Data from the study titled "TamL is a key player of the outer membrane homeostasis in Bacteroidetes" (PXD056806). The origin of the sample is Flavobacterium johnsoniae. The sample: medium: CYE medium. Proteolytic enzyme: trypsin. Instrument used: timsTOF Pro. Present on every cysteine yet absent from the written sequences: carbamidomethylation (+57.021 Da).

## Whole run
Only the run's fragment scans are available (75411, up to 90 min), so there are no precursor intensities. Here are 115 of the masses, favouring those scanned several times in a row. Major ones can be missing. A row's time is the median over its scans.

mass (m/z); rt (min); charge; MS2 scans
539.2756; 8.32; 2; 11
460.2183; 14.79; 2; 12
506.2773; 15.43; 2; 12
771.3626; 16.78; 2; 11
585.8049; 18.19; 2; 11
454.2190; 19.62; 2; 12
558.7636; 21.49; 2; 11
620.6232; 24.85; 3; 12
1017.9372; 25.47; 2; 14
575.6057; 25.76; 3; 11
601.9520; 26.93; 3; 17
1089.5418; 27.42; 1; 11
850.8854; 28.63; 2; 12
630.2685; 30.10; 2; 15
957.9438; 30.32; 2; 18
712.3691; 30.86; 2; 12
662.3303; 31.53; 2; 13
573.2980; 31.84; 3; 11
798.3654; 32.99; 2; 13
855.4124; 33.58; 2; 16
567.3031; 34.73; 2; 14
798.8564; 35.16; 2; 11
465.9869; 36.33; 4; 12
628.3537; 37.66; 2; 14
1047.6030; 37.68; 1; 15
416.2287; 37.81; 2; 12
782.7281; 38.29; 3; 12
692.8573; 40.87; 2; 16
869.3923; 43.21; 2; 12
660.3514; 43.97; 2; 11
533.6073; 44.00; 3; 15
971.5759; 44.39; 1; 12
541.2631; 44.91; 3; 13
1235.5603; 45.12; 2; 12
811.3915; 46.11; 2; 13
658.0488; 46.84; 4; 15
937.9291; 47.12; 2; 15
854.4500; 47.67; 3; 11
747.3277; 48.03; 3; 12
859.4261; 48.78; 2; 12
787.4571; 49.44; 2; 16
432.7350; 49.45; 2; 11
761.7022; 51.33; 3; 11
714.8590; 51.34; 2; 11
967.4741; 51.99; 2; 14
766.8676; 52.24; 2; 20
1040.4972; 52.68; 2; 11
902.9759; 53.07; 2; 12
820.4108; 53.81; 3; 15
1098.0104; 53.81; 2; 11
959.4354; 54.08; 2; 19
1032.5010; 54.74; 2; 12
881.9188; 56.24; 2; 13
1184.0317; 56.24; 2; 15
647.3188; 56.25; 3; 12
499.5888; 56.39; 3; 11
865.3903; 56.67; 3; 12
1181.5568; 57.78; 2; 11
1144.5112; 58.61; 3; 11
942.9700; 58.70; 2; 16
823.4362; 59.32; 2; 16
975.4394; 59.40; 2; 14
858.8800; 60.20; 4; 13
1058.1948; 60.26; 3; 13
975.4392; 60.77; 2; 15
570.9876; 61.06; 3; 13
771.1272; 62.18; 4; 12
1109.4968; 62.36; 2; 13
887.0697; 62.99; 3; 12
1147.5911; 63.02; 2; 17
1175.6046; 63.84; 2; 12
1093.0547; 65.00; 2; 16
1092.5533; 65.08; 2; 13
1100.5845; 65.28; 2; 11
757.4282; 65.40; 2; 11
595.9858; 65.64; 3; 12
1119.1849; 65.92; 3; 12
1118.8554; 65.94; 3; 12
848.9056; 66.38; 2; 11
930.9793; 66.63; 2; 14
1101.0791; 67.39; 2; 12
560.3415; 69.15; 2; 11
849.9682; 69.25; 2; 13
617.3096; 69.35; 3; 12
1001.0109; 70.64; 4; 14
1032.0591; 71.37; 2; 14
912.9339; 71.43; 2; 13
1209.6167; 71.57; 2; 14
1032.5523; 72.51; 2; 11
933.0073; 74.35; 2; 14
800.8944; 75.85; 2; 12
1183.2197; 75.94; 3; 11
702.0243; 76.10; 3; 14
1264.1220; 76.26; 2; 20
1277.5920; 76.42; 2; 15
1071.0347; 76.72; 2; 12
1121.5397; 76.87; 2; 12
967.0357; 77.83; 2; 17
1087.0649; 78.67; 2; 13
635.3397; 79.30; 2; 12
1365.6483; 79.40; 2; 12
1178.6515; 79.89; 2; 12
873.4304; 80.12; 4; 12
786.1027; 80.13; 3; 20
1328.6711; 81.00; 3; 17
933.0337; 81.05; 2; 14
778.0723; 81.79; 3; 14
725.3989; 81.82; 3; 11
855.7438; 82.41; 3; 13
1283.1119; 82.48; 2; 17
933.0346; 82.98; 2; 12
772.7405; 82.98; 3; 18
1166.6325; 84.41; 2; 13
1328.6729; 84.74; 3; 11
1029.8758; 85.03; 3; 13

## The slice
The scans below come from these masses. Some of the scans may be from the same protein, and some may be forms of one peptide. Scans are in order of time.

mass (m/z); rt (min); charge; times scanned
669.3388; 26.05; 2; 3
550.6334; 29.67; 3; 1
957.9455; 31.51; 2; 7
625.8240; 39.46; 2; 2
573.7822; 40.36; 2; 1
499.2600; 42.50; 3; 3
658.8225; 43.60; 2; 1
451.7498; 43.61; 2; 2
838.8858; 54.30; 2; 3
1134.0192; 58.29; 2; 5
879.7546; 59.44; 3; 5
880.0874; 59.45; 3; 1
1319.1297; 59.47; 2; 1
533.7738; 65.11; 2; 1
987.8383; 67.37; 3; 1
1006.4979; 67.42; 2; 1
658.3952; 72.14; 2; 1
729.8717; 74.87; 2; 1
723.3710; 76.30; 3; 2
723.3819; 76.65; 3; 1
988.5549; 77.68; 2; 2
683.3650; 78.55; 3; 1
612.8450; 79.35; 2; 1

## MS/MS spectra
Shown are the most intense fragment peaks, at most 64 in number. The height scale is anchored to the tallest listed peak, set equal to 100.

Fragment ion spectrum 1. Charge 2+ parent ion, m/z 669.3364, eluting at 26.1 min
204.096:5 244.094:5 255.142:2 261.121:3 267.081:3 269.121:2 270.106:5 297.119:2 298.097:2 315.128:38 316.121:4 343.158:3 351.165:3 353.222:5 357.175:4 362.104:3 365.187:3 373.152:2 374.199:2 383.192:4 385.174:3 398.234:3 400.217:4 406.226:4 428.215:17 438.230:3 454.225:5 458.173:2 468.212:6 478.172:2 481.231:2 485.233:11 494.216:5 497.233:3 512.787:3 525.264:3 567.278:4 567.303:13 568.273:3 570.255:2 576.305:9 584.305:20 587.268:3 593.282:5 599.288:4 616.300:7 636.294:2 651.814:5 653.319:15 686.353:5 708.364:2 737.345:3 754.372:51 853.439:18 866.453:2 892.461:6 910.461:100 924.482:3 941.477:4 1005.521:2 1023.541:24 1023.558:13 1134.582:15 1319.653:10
Interpreted peaks:
ion	m/z
y4	454.225
y5 +A	525.264
y6 +Q	653.319
y7 +T	754.372
y8 +V	853.439
y9 +G	910.461
y10 +L	1023.541
y11^2+ +Q	576.305
b3 +ADQ	315.128
b4 +L	428.215
b5 +G	485.233
b6 +V	584.305
b10	941.477
y6-NH3	636.294
y7-NH3	737.345
y9-H2O	892.461
y10-H2O	1005.521
y11-NH3	1134.582
y11-H2O^2+	567.303
b3-H2O	297.119
b5-NH3	468.212
b6-NH3	567.278
a4	400.217
DQ internal	244.094
DQL internal	357.175
Interpretation: ADQLGVTQAGYSK 99%
Source protein: Transcriptional regulator, XRE family (Fjoh_4208, A5FC55)

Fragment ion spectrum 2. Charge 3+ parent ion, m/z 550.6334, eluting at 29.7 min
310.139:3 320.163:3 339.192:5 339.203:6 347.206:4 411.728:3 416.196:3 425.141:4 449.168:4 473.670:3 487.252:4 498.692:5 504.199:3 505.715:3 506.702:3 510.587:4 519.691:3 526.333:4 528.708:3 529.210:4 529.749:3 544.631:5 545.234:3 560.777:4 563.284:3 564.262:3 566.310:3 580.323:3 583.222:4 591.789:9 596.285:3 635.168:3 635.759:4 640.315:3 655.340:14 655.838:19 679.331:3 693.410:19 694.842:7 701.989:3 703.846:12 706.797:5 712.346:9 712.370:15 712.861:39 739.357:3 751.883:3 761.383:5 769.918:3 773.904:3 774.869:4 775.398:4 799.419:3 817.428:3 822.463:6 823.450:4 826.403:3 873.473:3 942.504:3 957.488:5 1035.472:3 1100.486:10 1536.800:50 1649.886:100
Interpreted peaks:
ion	m/z
y4	580.323
y5 +L	693.410
y5^2+	347.206
y6^2+ +E	411.728
y10^2+	655.340
y11^2+ +N	712.370
y12 +L	1536.800
b8	957.488
y4-NH3	563.284
y11-NH3^2+	703.846
precursor-H2O^3+	544.631
precursor	1649.886
y10^2+ isotope	655.838
Interpretation: LLNKTEEELNRYK 99%
Source protein: Transcriptional regulator, XRE family (Fjoh_4208, A5FC55)

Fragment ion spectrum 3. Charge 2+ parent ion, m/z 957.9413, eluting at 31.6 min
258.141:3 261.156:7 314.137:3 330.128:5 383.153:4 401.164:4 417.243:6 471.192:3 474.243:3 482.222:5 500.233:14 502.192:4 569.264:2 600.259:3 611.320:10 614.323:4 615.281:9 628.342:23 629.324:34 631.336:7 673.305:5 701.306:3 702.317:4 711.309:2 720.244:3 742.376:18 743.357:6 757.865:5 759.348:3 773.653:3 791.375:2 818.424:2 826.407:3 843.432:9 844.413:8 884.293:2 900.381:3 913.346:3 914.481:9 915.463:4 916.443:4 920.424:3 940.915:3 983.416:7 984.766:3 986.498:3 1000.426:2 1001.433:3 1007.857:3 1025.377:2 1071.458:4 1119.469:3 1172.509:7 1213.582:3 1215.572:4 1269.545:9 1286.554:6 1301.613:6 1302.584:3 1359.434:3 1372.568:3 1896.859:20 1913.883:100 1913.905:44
Interpreted peaks: nothing assigned
Interpretation: unidentified
A peptide near this m/z would explain some peaks: DGLDVNSNNAATNPNGVNK (2+), giving y2 261.156, b4 401.164, y4 417.243, b5 500.233, y6 628.342, b7 701.306, y8 843.432, b10 1000.426, b13 1286.554

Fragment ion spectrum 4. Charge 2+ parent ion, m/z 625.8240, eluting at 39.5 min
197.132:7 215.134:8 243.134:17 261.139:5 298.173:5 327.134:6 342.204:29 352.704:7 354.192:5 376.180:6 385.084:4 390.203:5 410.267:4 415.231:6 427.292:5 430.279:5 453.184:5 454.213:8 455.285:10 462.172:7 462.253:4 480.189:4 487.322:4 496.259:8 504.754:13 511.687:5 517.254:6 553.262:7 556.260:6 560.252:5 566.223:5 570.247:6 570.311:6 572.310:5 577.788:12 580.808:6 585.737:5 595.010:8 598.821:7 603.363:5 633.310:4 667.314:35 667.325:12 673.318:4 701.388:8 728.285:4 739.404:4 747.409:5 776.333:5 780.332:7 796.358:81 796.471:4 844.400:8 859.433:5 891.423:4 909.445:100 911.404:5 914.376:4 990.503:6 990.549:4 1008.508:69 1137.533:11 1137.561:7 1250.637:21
Interpreted peaks:
ion	m/z
y3 +QSR	390.203
y4 +Y	553.262
y5 +N	667.314
y6 +E	796.358
y7 +L	909.445
y8 +V	1008.508
y8^2+	504.754
y9 +E	1137.561
b2 +IE	243.134
b3 +V	342.204
b4 +L	455.285
y7-H2O	891.423
y8-H2O	990.503
b7-NH3	844.400
a4	427.292
precursor	1250.637
Interpretation: IEVLENYQSR 99%
Source protein: UvrABC system protein C (uvrC, A5FM03)

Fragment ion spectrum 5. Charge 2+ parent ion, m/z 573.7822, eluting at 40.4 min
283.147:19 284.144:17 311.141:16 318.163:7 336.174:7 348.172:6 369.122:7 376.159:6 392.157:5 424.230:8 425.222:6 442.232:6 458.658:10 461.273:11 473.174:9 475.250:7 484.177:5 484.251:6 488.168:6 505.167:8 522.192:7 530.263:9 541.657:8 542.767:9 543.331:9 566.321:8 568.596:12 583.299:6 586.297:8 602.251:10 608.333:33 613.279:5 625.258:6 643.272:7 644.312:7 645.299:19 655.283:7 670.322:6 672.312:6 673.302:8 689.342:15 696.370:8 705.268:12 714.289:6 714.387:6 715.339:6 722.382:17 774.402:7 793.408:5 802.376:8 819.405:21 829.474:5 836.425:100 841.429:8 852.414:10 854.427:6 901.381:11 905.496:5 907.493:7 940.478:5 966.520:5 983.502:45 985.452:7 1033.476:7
Interpreted peaks:
ion	m/z
y4	461.273
y5 +F	608.333
y6 +N	722.382
y7 +N	836.425
y8 +F	983.502
b2 +YF	311.141
b7	901.381
y7-NH3	819.405
b4-NH3	522.192
a2	283.147
FNN internal	376.159
Interpretation: YFNNFNTVK 99%
Source protein: Transcriptional regulator, XRE family (Fjoh_4208, A5FC55)

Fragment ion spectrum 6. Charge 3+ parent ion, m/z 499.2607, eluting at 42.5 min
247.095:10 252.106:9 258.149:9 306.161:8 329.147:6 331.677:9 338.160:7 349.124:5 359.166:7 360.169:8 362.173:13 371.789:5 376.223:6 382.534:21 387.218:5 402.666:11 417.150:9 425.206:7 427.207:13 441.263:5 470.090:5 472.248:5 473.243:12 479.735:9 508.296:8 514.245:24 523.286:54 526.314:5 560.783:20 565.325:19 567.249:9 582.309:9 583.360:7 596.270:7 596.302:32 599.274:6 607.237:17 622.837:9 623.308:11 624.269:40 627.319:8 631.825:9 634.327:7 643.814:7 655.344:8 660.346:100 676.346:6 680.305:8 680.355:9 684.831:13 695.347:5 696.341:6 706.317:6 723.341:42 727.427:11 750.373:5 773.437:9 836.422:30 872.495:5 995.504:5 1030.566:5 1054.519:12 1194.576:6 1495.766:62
Interpreted peaks:
ion	m/z
y4	376.223
y5 +F	523.286
y6 +H	660.346
y7 +I	773.437
y7^2+	387.218
y8 +V	872.495
y10 +TG	1030.566
y11^2+ +V	565.325
y12^2+ +D	622.837
b2 +HN	252.106
b5 +DVT	567.249
b6 +G	624.269
b7 +V	723.341
b7^2+	362.173
b8 +I	836.422
b10^2+ +HF	560.783
b11^2+ +A	596.302
b12^2+ +A	631.825
b3-H2O	349.124
b6-NH3	607.237
b7-NH3	706.317
b12-NH3^2+	623.308
a7	695.347
precursor	1495.766
NDV internal	329.147
HFAA internal	427.207
Interpretation: HNDVTGVIHFAASK 99%
Source protein: UDP-glucose 4-epimerase (Fjoh_1728, A5FJ52)

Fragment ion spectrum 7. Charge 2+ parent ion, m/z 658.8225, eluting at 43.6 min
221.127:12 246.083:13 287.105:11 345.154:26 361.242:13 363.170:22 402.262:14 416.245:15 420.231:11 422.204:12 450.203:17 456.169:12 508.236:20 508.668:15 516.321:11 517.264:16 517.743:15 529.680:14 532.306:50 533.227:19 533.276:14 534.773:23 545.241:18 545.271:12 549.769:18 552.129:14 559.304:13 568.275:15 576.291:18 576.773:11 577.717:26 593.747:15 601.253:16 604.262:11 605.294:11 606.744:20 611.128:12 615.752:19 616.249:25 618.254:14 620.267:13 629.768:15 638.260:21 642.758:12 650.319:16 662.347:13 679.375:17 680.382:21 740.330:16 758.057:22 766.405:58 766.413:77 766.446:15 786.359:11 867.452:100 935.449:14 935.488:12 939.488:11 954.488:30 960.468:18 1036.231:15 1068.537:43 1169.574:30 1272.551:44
Interpreted peaks:
ion	m/z
y5	532.306
y6 +F	679.375
y7 +S	766.413
y8 +T	867.452
y9 +S	954.488
y10 +N	1068.537
y10^2+	534.773
y11 +T	1169.574
b3 +FTN	363.170
b4 +S	450.203
y6-NH3	662.347
y11-H2O^2+	576.291
y11-NH3^2+	576.773
b3-H2O	345.154
b5-H2O	533.227
b6-H2O	620.267
a2	221.127
a4	422.204
precursor-NH3^2+	650.319
Interpretation: FTNSTSFLNASK 90%
Source protein: Uncharacterized membrane protein YccC (SAMN05444388_105274, A0A1M5P8F5)

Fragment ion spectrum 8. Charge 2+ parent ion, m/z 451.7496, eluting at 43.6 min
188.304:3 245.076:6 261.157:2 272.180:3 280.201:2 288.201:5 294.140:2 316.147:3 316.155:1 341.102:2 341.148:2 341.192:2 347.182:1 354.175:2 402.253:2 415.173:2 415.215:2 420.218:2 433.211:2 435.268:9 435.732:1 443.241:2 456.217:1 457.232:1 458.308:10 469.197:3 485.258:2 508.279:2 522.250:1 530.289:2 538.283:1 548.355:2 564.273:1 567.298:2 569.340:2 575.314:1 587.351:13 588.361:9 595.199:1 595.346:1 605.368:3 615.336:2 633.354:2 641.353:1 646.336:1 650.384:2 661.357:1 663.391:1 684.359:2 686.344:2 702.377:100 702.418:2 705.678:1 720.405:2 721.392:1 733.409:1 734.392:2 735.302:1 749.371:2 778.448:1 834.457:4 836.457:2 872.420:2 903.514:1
Interpreted peaks:
ion	m/z
y2 +LR	288.201
y4 +LG	458.308
y5 +E	587.351
y6 +D	702.377
b3 +SID	316.147
y5-H2O	569.340
precursor-NH3^2+	443.241
DE internal	245.076
Interpretation: SIDELGLR 95%
Source protein: UvrABC system protein C (uvrC, A5FM03)

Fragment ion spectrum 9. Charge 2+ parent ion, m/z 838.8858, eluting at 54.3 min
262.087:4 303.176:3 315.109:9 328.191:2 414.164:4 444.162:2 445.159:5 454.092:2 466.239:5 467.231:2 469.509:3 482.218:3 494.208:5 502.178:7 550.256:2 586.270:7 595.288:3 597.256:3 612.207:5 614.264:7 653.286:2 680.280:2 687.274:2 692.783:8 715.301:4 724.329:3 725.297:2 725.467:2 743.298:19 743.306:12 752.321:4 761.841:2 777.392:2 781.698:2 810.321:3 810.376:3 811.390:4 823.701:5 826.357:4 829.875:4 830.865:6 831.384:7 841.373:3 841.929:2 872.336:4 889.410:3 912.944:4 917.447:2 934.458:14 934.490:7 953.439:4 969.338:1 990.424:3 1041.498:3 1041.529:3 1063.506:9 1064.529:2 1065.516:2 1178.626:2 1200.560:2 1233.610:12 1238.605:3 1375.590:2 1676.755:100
Interpreted peaks:
ion	m/z
y2 +QR	303.176
y3 +Y	466.239
y4 +E	595.288
y5 +E	724.329
y7 +PL	934.458
y8 +E	1063.506
y10 +GL	1233.610
y12^2+ +CE	761.841
y13^2+ +P	810.376
b3 +GPC	315.109
b4 +E	444.162
b6 +GL	614.264
b7 +E	743.306
b9 +PL	953.439
y7-NH3	917.447
b7-H2O	725.297
a6	586.270
precursor-H2O^2+	829.875
precursor	1676.755
Interpretation: GPCEGLEPLEEYQR 99%
Source protein: UvrABC system protein C (uvrC, A5FM03)

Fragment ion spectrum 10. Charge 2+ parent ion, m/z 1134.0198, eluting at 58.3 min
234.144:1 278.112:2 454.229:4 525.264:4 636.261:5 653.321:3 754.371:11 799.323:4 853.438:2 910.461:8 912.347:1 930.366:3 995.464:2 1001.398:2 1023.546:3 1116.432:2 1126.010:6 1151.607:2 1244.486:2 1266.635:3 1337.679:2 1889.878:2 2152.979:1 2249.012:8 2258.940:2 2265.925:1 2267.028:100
Against scan 1, the neutral mass is about 929.37 Da heavier. Recurring here: scan 1's y4, y5, y6, y7, y8, y9 and y10. Moved by the same mass: scan 1's b3 to 1244.486 (b10 here).
Interpreted peaks:
ion	m/z
y2 +SK	234.144
y4 +GY	454.229
y5 +A	525.264
y6 +Q	653.321
y7 +T	754.371
y8 +V	853.438
y9 +G	910.461
y10 +L	1023.546
y11 +Q	1151.607
y12 +D	1266.635
y13 +A	1337.679
y18^2+	995.464
y19 +Y	2152.979
b2 +NY	278.112
b5 +TQE	636.261
b6 +Y	799.323
b7 +M	930.366
b8 +A	1001.398
b9 +D	1116.432
b10 +Q	1244.486
b7-H2O	912.347
precursor	2267.028
Interpretation: NYTQEYMADQLGVTQAGYSK 99%
Source protein: Transcriptional regulator, XRE family (Fjoh_4208, A5FC55)

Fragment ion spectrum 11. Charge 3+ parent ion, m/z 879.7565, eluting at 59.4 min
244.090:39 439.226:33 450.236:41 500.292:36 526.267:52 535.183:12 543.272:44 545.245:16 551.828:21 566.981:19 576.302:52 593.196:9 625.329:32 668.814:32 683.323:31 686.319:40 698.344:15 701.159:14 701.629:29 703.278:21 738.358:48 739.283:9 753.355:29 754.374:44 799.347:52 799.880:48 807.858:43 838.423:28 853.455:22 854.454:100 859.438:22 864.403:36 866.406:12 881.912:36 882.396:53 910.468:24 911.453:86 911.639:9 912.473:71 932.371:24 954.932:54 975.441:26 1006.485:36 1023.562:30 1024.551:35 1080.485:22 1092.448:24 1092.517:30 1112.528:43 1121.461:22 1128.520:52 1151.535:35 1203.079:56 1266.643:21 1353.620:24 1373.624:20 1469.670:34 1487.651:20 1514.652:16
Relative to scan 10, the neutral mass is about 370.22 Da heavier. The peaks in common include that scan's y7, y8, y9, y10 and y12. Moved by the same mass: that scan's b5 to 1006.485 (b8 here).
Interpreted peaks:
ion	m/z
y7	754.374
y8 +V	853.455
y9 +G	910.468
y10 +L	1023.562
y11^2+ +Q	576.302
y12 +D	1266.643
b7^2+	439.226
b8 +E	1006.485
b11^2+ +YMA	686.319
b13^2+ +DQ	807.858
b14^2+ +L	864.403
b19^2+	1092.517
b7-H2O	859.438
b9-H2O	1151.535
b11-H2O	1353.620
b13-NH3^2+	799.347
b20-NH3^2+	1112.528
Interpretation: ELKNYTQEYMADQLGVTQAGYSK 90%
Source protein: Transcriptional regulator, XRE family (Fjoh_4208, A5FC55)

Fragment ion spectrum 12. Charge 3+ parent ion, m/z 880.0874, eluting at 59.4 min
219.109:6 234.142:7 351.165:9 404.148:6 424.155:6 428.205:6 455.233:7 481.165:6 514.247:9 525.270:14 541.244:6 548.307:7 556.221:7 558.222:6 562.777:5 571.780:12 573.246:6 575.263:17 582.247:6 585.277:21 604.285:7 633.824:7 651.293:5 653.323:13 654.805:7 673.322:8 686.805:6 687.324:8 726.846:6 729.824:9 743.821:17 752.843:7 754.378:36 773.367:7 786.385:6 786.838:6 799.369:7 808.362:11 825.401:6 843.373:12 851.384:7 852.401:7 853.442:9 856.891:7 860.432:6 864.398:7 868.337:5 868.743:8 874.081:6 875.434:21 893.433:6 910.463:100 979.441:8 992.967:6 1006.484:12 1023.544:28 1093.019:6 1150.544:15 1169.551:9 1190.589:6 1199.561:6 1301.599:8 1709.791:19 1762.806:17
Interpreted peaks:
ion	m/z
y2 +SK	234.142
y5 +AGY	525.270
y6 +Q	653.323
y7 +T	754.378
y8 +V	853.442
y9 +G	910.463
y10 +L	1023.544
y12^2+ +DQ	633.824
b8	1006.484
b9 +Y	1169.551
b9^2+	585.277
b12^2+ +MAD	743.821
b14^2+ +QL	864.398
b17^2+ +GVT	992.967
y4-NH3^2+	219.109
y9-NH3	893.433
b14-H2O	1709.791
precursor-NH3^3+	874.081
EYM internal	424.155
Interpretation: ELKNYTQEYMADQLGVTQAGYSK picked at isotope +1 90%
Source protein: Transcriptional regulator, XRE family (Fjoh_4208, A5FC55)

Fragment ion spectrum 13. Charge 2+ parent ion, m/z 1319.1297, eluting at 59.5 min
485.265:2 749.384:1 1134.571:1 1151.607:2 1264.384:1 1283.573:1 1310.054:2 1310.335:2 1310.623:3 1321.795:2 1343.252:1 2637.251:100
Interpreted peaks:
ion	m/z
y11	1151.607
b4	485.265
b6 +YT	749.384
y11-NH3	1134.571
b10-NH3	1283.573
precursor-NH3^2+	1310.623
precursor	2637.251
Interpretation: ELKNYTQEYMADQLGVTQAGYSK 60%
Source protein: Transcriptional regulator, XRE family (Fjoh_4208, A5FC55), if the peptide is right

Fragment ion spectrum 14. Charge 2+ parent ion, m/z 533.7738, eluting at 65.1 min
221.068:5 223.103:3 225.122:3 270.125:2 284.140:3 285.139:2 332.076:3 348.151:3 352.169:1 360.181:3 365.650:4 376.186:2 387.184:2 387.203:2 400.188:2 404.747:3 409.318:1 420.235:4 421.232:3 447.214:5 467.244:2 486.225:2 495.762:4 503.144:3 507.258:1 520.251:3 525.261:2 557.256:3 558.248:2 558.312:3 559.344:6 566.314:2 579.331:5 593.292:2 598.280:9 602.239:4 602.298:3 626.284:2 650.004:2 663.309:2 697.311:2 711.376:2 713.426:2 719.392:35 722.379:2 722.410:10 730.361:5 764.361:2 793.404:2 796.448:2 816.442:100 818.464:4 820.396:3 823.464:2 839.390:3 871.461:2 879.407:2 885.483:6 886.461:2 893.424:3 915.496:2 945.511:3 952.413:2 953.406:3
Interpreted peaks:
ion	m/z
y3 +CIK	420.235
y5 +WI	719.392
y6 +P	816.442
b3 +SYP	348.151
precursor-NH3^2+	525.261
PW internal	284.140
PWIC internal	557.256
Interpretation: SYPWICIK 55%
Source protein: UvrABC system protein C (uvrC, A5FM03), if the peptide is right

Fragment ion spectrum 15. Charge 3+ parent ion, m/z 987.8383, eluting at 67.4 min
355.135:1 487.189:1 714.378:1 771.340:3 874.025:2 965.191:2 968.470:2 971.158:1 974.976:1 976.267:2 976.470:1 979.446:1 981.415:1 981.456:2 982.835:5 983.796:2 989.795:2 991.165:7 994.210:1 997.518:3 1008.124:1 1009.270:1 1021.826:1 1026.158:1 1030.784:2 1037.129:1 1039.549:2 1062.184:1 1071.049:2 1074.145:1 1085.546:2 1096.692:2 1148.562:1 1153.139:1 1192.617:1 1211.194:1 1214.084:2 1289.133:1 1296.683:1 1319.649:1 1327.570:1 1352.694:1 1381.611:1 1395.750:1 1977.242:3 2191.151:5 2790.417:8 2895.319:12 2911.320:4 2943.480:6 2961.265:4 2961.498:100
Interpreted peaks:
ion	m/z
y18^2+	1039.549
y19 +L	2191.151
y25	2790.417
b5	487.189
b8 +GNI	771.340
b10 +LI	997.518
b4-H2O	355.135
precursor	2961.498
Interpretation: GNSNNGNILINSNNGEALKELYEDKIK 60%
Source protein: Transcriptional regulator, XRE family (Fjoh_4208, A5FC55), if the peptide is right

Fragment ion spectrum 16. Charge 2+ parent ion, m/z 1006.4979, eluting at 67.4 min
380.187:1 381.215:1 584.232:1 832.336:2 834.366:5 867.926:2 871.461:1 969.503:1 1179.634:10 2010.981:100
Interpreted peaks:
ion	m/z
y3 +YAK	381.215
y8	969.503
Interpretation: EEAAEGVLMLTN(deam)MLKYAK 50%
Source protein: Uncharacterized membrane protein YccC (SAMN05444388_105274, A0A1M5P8F5), if the peptide is right

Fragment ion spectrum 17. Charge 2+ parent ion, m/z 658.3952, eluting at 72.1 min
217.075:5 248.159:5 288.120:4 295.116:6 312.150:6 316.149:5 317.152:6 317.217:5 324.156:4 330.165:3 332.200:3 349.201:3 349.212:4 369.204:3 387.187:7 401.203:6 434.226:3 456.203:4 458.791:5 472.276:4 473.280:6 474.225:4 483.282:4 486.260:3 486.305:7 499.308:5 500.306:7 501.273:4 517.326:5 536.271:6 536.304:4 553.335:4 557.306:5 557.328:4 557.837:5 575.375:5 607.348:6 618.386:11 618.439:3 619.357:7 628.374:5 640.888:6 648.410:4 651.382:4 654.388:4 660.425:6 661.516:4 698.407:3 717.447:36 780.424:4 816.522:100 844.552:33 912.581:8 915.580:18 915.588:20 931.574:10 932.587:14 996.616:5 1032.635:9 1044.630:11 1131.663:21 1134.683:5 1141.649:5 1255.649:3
Interpreted peaks:
ion	m/z
y8	816.522
y9 +V	915.588
b3 +EIS	330.165
b4 +A	401.203
b3-H2O	312.150
Interpretation: EISAVVGVSKAKK 70%
Source protein: UvrABC system protein C (uvrC, A5FM03), if the peptide is right

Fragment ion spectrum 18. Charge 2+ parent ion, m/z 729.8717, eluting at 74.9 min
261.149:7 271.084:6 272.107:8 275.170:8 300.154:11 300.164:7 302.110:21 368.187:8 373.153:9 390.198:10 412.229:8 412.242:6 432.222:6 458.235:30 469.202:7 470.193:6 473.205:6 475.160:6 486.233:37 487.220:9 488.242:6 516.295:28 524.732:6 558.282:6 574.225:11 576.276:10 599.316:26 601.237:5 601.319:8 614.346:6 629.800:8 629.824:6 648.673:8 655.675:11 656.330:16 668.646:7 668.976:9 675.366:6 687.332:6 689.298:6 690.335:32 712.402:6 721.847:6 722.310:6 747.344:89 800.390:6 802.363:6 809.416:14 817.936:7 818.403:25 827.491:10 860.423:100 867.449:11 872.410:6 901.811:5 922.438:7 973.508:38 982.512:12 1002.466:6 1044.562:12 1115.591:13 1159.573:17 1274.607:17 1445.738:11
Interpreted peaks:
ion	m/z
y3 +ENK	390.198
y4 +W	576.276
y6 +GN	747.344
y7 +I	860.423
y8 +I	973.508
y9 +W	1159.573
y10 +D	1274.607
b3 +IAD	300.154
b4 +W	486.233
b5 +I	599.316
b6 +I	712.402
a4	458.235
DW internal	302.110
Interpretation: IADWIIGNWENK 99%
Source protein: Hypothetical lipoprotein (Fjoh_2288, A5FHJ9)

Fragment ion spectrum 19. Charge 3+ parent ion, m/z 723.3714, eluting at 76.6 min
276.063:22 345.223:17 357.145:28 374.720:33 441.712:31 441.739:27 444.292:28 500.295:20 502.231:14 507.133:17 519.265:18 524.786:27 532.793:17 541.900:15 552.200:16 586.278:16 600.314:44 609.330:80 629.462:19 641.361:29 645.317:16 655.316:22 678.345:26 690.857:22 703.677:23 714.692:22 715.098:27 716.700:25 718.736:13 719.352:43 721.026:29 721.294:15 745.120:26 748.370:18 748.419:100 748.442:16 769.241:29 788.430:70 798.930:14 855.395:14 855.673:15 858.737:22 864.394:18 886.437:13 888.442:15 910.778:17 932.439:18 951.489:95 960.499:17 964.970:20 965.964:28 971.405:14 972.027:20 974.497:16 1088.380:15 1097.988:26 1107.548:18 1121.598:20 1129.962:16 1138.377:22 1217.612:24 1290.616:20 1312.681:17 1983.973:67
Interpreted peaks:
ion	m/z
y6	748.419
y6^2+	374.720
y11^2+	609.330
y12^2+ +Y	690.857
b5	641.361
b6 +F	788.430
b7 +Y	951.489
b8^2+ +P	524.786
y11-H2O^2+	600.314
b11-NH3	1290.616
b11-H2O^2+	645.317
b15-H2O^2+	888.442
Interpretation: RLEELFYPGDSIPLYLDK 90%
Source protein: UvrABC system protein C (uvrC, A5FM03)

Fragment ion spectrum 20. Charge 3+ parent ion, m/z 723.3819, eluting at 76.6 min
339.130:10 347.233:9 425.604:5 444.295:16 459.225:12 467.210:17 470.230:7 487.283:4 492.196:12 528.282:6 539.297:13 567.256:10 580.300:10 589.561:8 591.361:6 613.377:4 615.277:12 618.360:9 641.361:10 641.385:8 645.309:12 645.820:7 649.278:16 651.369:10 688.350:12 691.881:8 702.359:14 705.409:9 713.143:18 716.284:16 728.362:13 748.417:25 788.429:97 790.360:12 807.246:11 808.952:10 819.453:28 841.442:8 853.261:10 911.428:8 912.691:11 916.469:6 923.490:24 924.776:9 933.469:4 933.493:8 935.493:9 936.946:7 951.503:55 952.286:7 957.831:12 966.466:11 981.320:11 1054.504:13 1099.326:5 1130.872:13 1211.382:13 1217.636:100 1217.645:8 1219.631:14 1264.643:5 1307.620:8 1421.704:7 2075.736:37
The same precursor as scan 19 and at about the same time. Recurring here: scan 19's b5, b6, b7 and y6.
Interpreted peaks:
ion	m/z
y5	651.369
y6 +P	748.417
y11	1217.645
b4	528.282
b5 +L	641.361
b6 +F	788.429
b7 +Y	951.503
b11	1307.620
b7-H2O	933.493
b11-H2O^2+	645.309
b12-NH3^2+	702.359
Interpretation: RLEELFYPGDSIPLYLDK 90%
Source protein: UvrABC system protein C (uvrC, A5FM03)

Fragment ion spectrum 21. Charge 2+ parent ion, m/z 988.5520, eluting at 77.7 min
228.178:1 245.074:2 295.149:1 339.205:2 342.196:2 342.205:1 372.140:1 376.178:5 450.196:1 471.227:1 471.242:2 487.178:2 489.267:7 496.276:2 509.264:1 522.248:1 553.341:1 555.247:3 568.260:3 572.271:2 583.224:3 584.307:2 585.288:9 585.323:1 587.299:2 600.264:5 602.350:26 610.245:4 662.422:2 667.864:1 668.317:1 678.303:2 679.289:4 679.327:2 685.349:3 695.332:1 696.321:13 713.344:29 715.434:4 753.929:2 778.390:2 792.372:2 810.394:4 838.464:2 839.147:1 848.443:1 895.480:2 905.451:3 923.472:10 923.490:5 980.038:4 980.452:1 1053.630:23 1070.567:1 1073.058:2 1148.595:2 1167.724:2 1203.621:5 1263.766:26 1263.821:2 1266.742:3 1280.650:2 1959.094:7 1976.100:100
Interpreted peaks:
ion	m/z
y4	376.178
y5 +I	489.267
y6 +I	602.350
y7 +I	715.434
y10 +PQL	1053.630
y12 +PL	1263.766
b3 +LLD	342.205
b4 +E	471.242
b5 +N	585.288
b6 +Q	713.344
b7 +P	810.394
b8 +L	923.490
b10 +PQ	1148.595
y6-NH3	585.323
b5-NH3	568.260
b6-H2O	695.332
b6-NH3	696.321
a6	685.349
precursor-NH3^2+	980.038
precursor	1976.100
DE internal	245.074
QPL internal	339.205
DENQ internal	487.178
PLPQLI internal	662.422
Interpretation: LLDENQPLPQLIIIDGGK 99%
Source protein: UvrABC system protein C (uvrC, A5FM03)

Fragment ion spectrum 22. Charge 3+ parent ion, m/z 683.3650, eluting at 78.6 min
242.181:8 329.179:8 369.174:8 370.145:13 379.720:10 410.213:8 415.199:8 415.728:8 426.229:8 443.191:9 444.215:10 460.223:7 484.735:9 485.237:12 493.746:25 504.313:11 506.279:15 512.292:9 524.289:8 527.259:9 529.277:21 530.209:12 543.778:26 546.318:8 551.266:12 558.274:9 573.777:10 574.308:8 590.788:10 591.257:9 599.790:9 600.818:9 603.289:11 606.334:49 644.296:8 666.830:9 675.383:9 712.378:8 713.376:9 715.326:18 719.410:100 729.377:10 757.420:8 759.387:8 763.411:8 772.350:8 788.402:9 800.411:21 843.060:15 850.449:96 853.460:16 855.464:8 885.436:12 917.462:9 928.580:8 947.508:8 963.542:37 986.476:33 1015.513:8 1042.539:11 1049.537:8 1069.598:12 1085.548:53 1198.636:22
Interpreted peaks:
ion	m/z
y5	606.334
y6 +L	719.410
y7 +M	850.449
y8 +L	963.542
y17^2+	917.462
b7	729.377
b8 +A	800.411
b10 +EG	986.476
b10^2+	493.746
b11 +V	1085.548
b12 +L	1198.636
b10-H2O^2+	484.735
b10-NH3^2+	485.237
b14-NH3^2+	713.376
b15-H2O^2+	763.411
LTN internal	329.179
MLTN internal	460.223
Interpretation: TLGKEEAAEGVLMLTNMLK 90%
Source protein: Uncharacterized membrane protein YccC (SAMN05444388_105274, A0A1M5P8F5)

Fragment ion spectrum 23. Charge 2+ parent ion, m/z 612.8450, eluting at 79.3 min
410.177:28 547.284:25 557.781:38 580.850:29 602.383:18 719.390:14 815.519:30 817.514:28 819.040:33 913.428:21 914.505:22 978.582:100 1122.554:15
Interpreted peaks:
ion	m/z
y7	815.519
y8 +Y	978.582
b3 +M(ox)VY	410.177
b6-H2O	719.390
precursor-CH4SO^2+	580.850
Interpretation: M(ox)VYTILDLIK 60%
Source protein: UvrABC system protein C (uvrC, A5FM03), if the peptide is right

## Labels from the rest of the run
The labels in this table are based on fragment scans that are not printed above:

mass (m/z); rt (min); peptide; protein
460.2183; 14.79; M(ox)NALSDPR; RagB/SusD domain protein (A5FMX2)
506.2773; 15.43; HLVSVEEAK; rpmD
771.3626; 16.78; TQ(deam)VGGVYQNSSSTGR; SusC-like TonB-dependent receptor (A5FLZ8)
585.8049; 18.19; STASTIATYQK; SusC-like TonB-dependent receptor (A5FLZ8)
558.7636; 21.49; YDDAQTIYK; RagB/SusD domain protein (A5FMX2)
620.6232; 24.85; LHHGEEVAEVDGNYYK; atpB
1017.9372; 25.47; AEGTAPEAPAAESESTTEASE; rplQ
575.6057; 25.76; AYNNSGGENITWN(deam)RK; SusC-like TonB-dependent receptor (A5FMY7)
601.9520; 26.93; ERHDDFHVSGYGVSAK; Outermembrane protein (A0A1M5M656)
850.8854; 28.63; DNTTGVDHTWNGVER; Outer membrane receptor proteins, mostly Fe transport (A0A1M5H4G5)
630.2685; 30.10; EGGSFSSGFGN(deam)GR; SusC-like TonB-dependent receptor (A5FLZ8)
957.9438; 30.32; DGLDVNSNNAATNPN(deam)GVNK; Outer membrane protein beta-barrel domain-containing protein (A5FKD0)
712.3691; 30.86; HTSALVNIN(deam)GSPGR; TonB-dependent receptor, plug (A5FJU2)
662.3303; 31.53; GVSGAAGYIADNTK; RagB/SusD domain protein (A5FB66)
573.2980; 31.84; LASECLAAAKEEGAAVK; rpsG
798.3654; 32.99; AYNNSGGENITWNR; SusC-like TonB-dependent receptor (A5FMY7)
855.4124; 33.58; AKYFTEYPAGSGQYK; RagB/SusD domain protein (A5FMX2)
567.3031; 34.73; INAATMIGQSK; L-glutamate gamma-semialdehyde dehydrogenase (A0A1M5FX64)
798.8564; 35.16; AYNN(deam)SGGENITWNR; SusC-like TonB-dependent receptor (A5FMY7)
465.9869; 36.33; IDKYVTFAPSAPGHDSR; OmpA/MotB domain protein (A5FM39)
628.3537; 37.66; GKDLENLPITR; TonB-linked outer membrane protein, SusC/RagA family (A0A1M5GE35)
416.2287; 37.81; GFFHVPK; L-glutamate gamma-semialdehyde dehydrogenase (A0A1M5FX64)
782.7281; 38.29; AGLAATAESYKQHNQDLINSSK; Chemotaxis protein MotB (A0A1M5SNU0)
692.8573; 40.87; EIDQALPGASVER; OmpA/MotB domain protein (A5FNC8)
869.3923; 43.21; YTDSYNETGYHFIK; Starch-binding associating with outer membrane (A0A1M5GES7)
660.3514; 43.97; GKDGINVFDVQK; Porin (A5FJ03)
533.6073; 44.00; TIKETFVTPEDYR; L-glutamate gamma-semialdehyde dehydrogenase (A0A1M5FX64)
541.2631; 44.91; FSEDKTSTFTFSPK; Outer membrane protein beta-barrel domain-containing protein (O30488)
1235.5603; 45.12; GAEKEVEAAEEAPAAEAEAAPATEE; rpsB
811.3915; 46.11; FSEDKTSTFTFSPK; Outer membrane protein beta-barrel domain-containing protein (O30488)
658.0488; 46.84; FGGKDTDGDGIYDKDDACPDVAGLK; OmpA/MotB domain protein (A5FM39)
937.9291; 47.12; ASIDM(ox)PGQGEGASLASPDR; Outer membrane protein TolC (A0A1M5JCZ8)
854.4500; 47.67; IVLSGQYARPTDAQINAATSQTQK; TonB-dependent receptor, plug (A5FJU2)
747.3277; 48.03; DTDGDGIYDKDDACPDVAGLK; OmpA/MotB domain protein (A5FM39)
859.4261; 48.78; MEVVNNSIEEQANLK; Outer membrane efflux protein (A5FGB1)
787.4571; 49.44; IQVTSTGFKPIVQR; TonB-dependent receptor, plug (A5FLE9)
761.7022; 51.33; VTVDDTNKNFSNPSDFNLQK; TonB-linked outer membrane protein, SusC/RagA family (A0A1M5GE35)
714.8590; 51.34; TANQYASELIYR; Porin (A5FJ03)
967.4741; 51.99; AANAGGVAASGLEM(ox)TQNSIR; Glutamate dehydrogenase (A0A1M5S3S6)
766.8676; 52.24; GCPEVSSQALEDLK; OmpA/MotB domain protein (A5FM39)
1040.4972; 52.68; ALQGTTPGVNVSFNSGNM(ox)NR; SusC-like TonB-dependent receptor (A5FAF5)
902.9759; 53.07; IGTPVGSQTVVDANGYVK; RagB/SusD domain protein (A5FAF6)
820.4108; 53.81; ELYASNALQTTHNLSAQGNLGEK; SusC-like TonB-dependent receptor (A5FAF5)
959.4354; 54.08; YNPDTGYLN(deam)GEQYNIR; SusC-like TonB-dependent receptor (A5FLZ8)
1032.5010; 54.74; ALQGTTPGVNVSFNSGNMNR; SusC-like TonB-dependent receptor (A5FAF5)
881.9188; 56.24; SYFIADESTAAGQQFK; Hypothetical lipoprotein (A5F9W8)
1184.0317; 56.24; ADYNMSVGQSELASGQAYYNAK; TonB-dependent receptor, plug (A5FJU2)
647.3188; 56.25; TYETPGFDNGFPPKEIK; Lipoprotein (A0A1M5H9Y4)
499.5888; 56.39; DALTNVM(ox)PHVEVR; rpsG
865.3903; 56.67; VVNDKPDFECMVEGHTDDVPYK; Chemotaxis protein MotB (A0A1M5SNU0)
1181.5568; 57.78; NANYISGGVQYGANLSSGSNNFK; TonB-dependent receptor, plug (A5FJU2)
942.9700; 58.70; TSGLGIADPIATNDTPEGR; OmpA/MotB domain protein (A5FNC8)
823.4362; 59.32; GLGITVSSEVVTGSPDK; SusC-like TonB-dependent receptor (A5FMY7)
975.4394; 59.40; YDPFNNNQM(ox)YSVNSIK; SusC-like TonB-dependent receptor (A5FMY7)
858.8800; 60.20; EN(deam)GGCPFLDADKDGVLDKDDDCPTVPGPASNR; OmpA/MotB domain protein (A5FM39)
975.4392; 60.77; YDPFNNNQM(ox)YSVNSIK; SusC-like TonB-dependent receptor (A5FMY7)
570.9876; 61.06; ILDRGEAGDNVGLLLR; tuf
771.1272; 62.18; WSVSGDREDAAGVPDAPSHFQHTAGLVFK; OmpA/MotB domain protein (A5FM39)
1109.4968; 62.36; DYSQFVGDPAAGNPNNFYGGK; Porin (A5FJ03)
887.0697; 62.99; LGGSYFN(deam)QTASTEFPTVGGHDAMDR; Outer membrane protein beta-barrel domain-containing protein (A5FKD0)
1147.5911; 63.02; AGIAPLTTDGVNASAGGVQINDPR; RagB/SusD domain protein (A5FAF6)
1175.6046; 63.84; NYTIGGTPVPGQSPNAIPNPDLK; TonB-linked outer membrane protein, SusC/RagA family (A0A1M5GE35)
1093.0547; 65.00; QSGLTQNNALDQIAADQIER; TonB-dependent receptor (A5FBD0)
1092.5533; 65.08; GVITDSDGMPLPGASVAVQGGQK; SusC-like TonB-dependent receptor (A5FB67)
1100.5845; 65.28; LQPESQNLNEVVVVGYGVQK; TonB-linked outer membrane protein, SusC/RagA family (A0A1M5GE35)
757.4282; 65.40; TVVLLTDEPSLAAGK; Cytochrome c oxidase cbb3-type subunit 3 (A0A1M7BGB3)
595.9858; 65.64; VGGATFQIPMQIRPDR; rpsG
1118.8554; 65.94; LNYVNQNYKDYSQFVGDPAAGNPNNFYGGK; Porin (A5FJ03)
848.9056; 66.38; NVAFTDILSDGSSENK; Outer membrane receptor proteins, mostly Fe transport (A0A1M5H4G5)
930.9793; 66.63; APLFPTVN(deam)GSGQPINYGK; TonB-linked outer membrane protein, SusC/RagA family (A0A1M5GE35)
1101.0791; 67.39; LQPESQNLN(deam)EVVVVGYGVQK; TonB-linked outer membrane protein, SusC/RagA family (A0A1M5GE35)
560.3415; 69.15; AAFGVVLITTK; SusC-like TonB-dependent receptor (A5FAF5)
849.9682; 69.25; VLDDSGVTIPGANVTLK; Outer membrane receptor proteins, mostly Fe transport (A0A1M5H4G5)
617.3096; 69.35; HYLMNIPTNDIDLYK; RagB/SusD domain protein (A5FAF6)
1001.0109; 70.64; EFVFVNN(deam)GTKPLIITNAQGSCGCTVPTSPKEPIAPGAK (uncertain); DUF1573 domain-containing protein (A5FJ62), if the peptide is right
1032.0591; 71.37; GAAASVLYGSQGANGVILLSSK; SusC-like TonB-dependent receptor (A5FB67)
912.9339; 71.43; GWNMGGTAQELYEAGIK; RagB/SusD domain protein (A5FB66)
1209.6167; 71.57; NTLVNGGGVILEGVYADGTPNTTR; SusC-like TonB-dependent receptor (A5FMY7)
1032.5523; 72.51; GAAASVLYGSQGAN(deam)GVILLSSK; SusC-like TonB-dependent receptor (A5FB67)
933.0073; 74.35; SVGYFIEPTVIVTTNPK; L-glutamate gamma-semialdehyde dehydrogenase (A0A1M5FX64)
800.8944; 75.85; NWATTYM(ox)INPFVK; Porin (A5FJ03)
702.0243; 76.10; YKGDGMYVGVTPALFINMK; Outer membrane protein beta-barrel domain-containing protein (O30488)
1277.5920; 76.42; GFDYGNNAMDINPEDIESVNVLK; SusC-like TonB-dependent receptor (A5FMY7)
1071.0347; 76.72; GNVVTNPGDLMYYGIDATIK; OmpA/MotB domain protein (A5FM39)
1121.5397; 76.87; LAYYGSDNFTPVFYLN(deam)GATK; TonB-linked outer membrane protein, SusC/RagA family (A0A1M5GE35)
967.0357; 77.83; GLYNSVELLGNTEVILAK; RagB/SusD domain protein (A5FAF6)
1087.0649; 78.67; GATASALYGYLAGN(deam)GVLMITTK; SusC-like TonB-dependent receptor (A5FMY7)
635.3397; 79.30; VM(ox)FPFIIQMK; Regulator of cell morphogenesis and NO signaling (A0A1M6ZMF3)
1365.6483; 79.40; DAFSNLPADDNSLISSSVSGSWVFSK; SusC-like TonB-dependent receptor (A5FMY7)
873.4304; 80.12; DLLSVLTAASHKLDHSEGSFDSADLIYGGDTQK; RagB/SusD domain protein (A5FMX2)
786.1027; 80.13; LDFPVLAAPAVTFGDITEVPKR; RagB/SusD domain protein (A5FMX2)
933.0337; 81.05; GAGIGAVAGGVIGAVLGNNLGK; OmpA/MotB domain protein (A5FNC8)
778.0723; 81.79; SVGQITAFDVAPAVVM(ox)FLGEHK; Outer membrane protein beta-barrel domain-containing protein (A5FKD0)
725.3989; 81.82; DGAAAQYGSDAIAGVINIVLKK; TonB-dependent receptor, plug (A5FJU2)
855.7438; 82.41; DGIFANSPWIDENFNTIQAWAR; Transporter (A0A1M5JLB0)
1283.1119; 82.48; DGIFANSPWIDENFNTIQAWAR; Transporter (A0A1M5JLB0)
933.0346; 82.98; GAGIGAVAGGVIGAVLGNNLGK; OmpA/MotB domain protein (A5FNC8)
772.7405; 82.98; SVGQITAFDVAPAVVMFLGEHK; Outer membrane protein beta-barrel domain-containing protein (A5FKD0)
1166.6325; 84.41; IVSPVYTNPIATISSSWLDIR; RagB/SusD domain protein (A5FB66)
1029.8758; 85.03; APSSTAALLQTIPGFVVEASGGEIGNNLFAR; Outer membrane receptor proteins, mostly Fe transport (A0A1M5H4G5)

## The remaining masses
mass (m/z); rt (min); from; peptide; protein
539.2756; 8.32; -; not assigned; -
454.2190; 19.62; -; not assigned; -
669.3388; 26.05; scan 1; ADQLGVTQAGYSK; Transcriptional regulator, XRE family (A5FC55)
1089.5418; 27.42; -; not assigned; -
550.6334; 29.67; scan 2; LLNKTEEELNRYK; Transcriptional regulator, XRE family (A5FC55)
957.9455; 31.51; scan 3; not assigned; -
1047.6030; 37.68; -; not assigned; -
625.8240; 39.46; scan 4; IEVLENYQSR; uvrC
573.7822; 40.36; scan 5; YFNNFNTVK; Transcriptional regulator, XRE family (A5FC55)
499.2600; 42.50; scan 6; HNDVTGVIHFAASK; UDP-glucose 4-epimerase (A5FJ52)
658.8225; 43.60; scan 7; FTNSTSFLNASK; Uncharacterized membrane protein YccC (A0A1M5P8F5)
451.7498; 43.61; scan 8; SIDELGLR; uvrC
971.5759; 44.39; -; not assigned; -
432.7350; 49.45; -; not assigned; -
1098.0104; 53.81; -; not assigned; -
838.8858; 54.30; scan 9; GPCEGLEPLEEYQR; uvrC
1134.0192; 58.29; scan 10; NYTQEYMADQLGVTQAGYSK; Transcriptional regulator, XRE family (A5FC55)
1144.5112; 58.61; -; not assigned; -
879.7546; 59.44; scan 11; ELKNYTQEYMADQLGVTQAGYSK; Transcriptional regulator, XRE family (A5FC55)
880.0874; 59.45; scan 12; ELKNYTQEYMADQLGVTQAGYSK picked at isotope +1; Transcriptional regulator, XRE family (A5FC55)
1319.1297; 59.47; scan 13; ELKNYTQEYMADQLGVTQAGYSK (uncertain); Transcriptional regulator, XRE family (A5FC55), if the peptide is right
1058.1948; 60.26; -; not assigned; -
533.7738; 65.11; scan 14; SYPWICIK (uncertain); uvrC, if the peptide is right
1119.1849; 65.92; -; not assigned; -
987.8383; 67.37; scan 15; GNSNNGNILINSNNGEALKELYEDKIK (uncertain); Transcriptional regulator, XRE family (A5FC55), if the peptide is right
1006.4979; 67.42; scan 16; EEAAEGVLMLTN(deam)MLKYAK (uncertain); Uncharacterized membrane protein YccC (A0A1M5P8F5), if the peptide is right
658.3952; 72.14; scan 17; EISAVVGVSKAKK (uncertain); uvrC, if the peptide is right
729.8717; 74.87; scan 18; IADWIIGNWENK; Hypothetical lipoprotein (A5FHJ9)
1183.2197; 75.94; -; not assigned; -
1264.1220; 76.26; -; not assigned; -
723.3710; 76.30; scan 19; RLEELFYPGDSIPLYLDK; uvrC
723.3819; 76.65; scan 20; RLEELFYPGDSIPLYLDK; uvrC
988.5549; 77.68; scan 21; LLDENQPLPQLIIIDGGK; uvrC
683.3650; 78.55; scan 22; TLGKEEAAEGVLMLTNMLK; Uncharacterized membrane protein YccC (A0A1M5P8F5)
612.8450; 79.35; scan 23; M(ox)VYTILDLIK (uncertain); uvrC, if the peptide is right
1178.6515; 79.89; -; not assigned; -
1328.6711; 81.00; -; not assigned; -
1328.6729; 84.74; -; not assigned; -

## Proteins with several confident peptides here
- Scans 1, 2, 5, 10, 11 and 12: 5 peptides of Transcriptional regulator, XRE family (Fjoh_4208, A5FC55). These scans cover residues 14-36, 71-79 and 111-123 of its 129 residues. Scans 13 and 15 may belong here too.
- Scans 4, 8, 9, 19, 20 and 21: 5 peptides of UvrABC system protein C (uvrC, A5FM03). These scans cover residues 180-193, 236-245, 449-466, 475-482 and 493-510 of its 597 residues. Scans 14, 17 and 23 may belong here too.
- Scans 7 and 22: 2 peptides of Uncharacterized membrane protein YccC (SAMN05444388_105274, A0A1M5P8F5). These scans cover residues 8-19 and 319-337 of its 740 residues. Scan 16 may belong here too.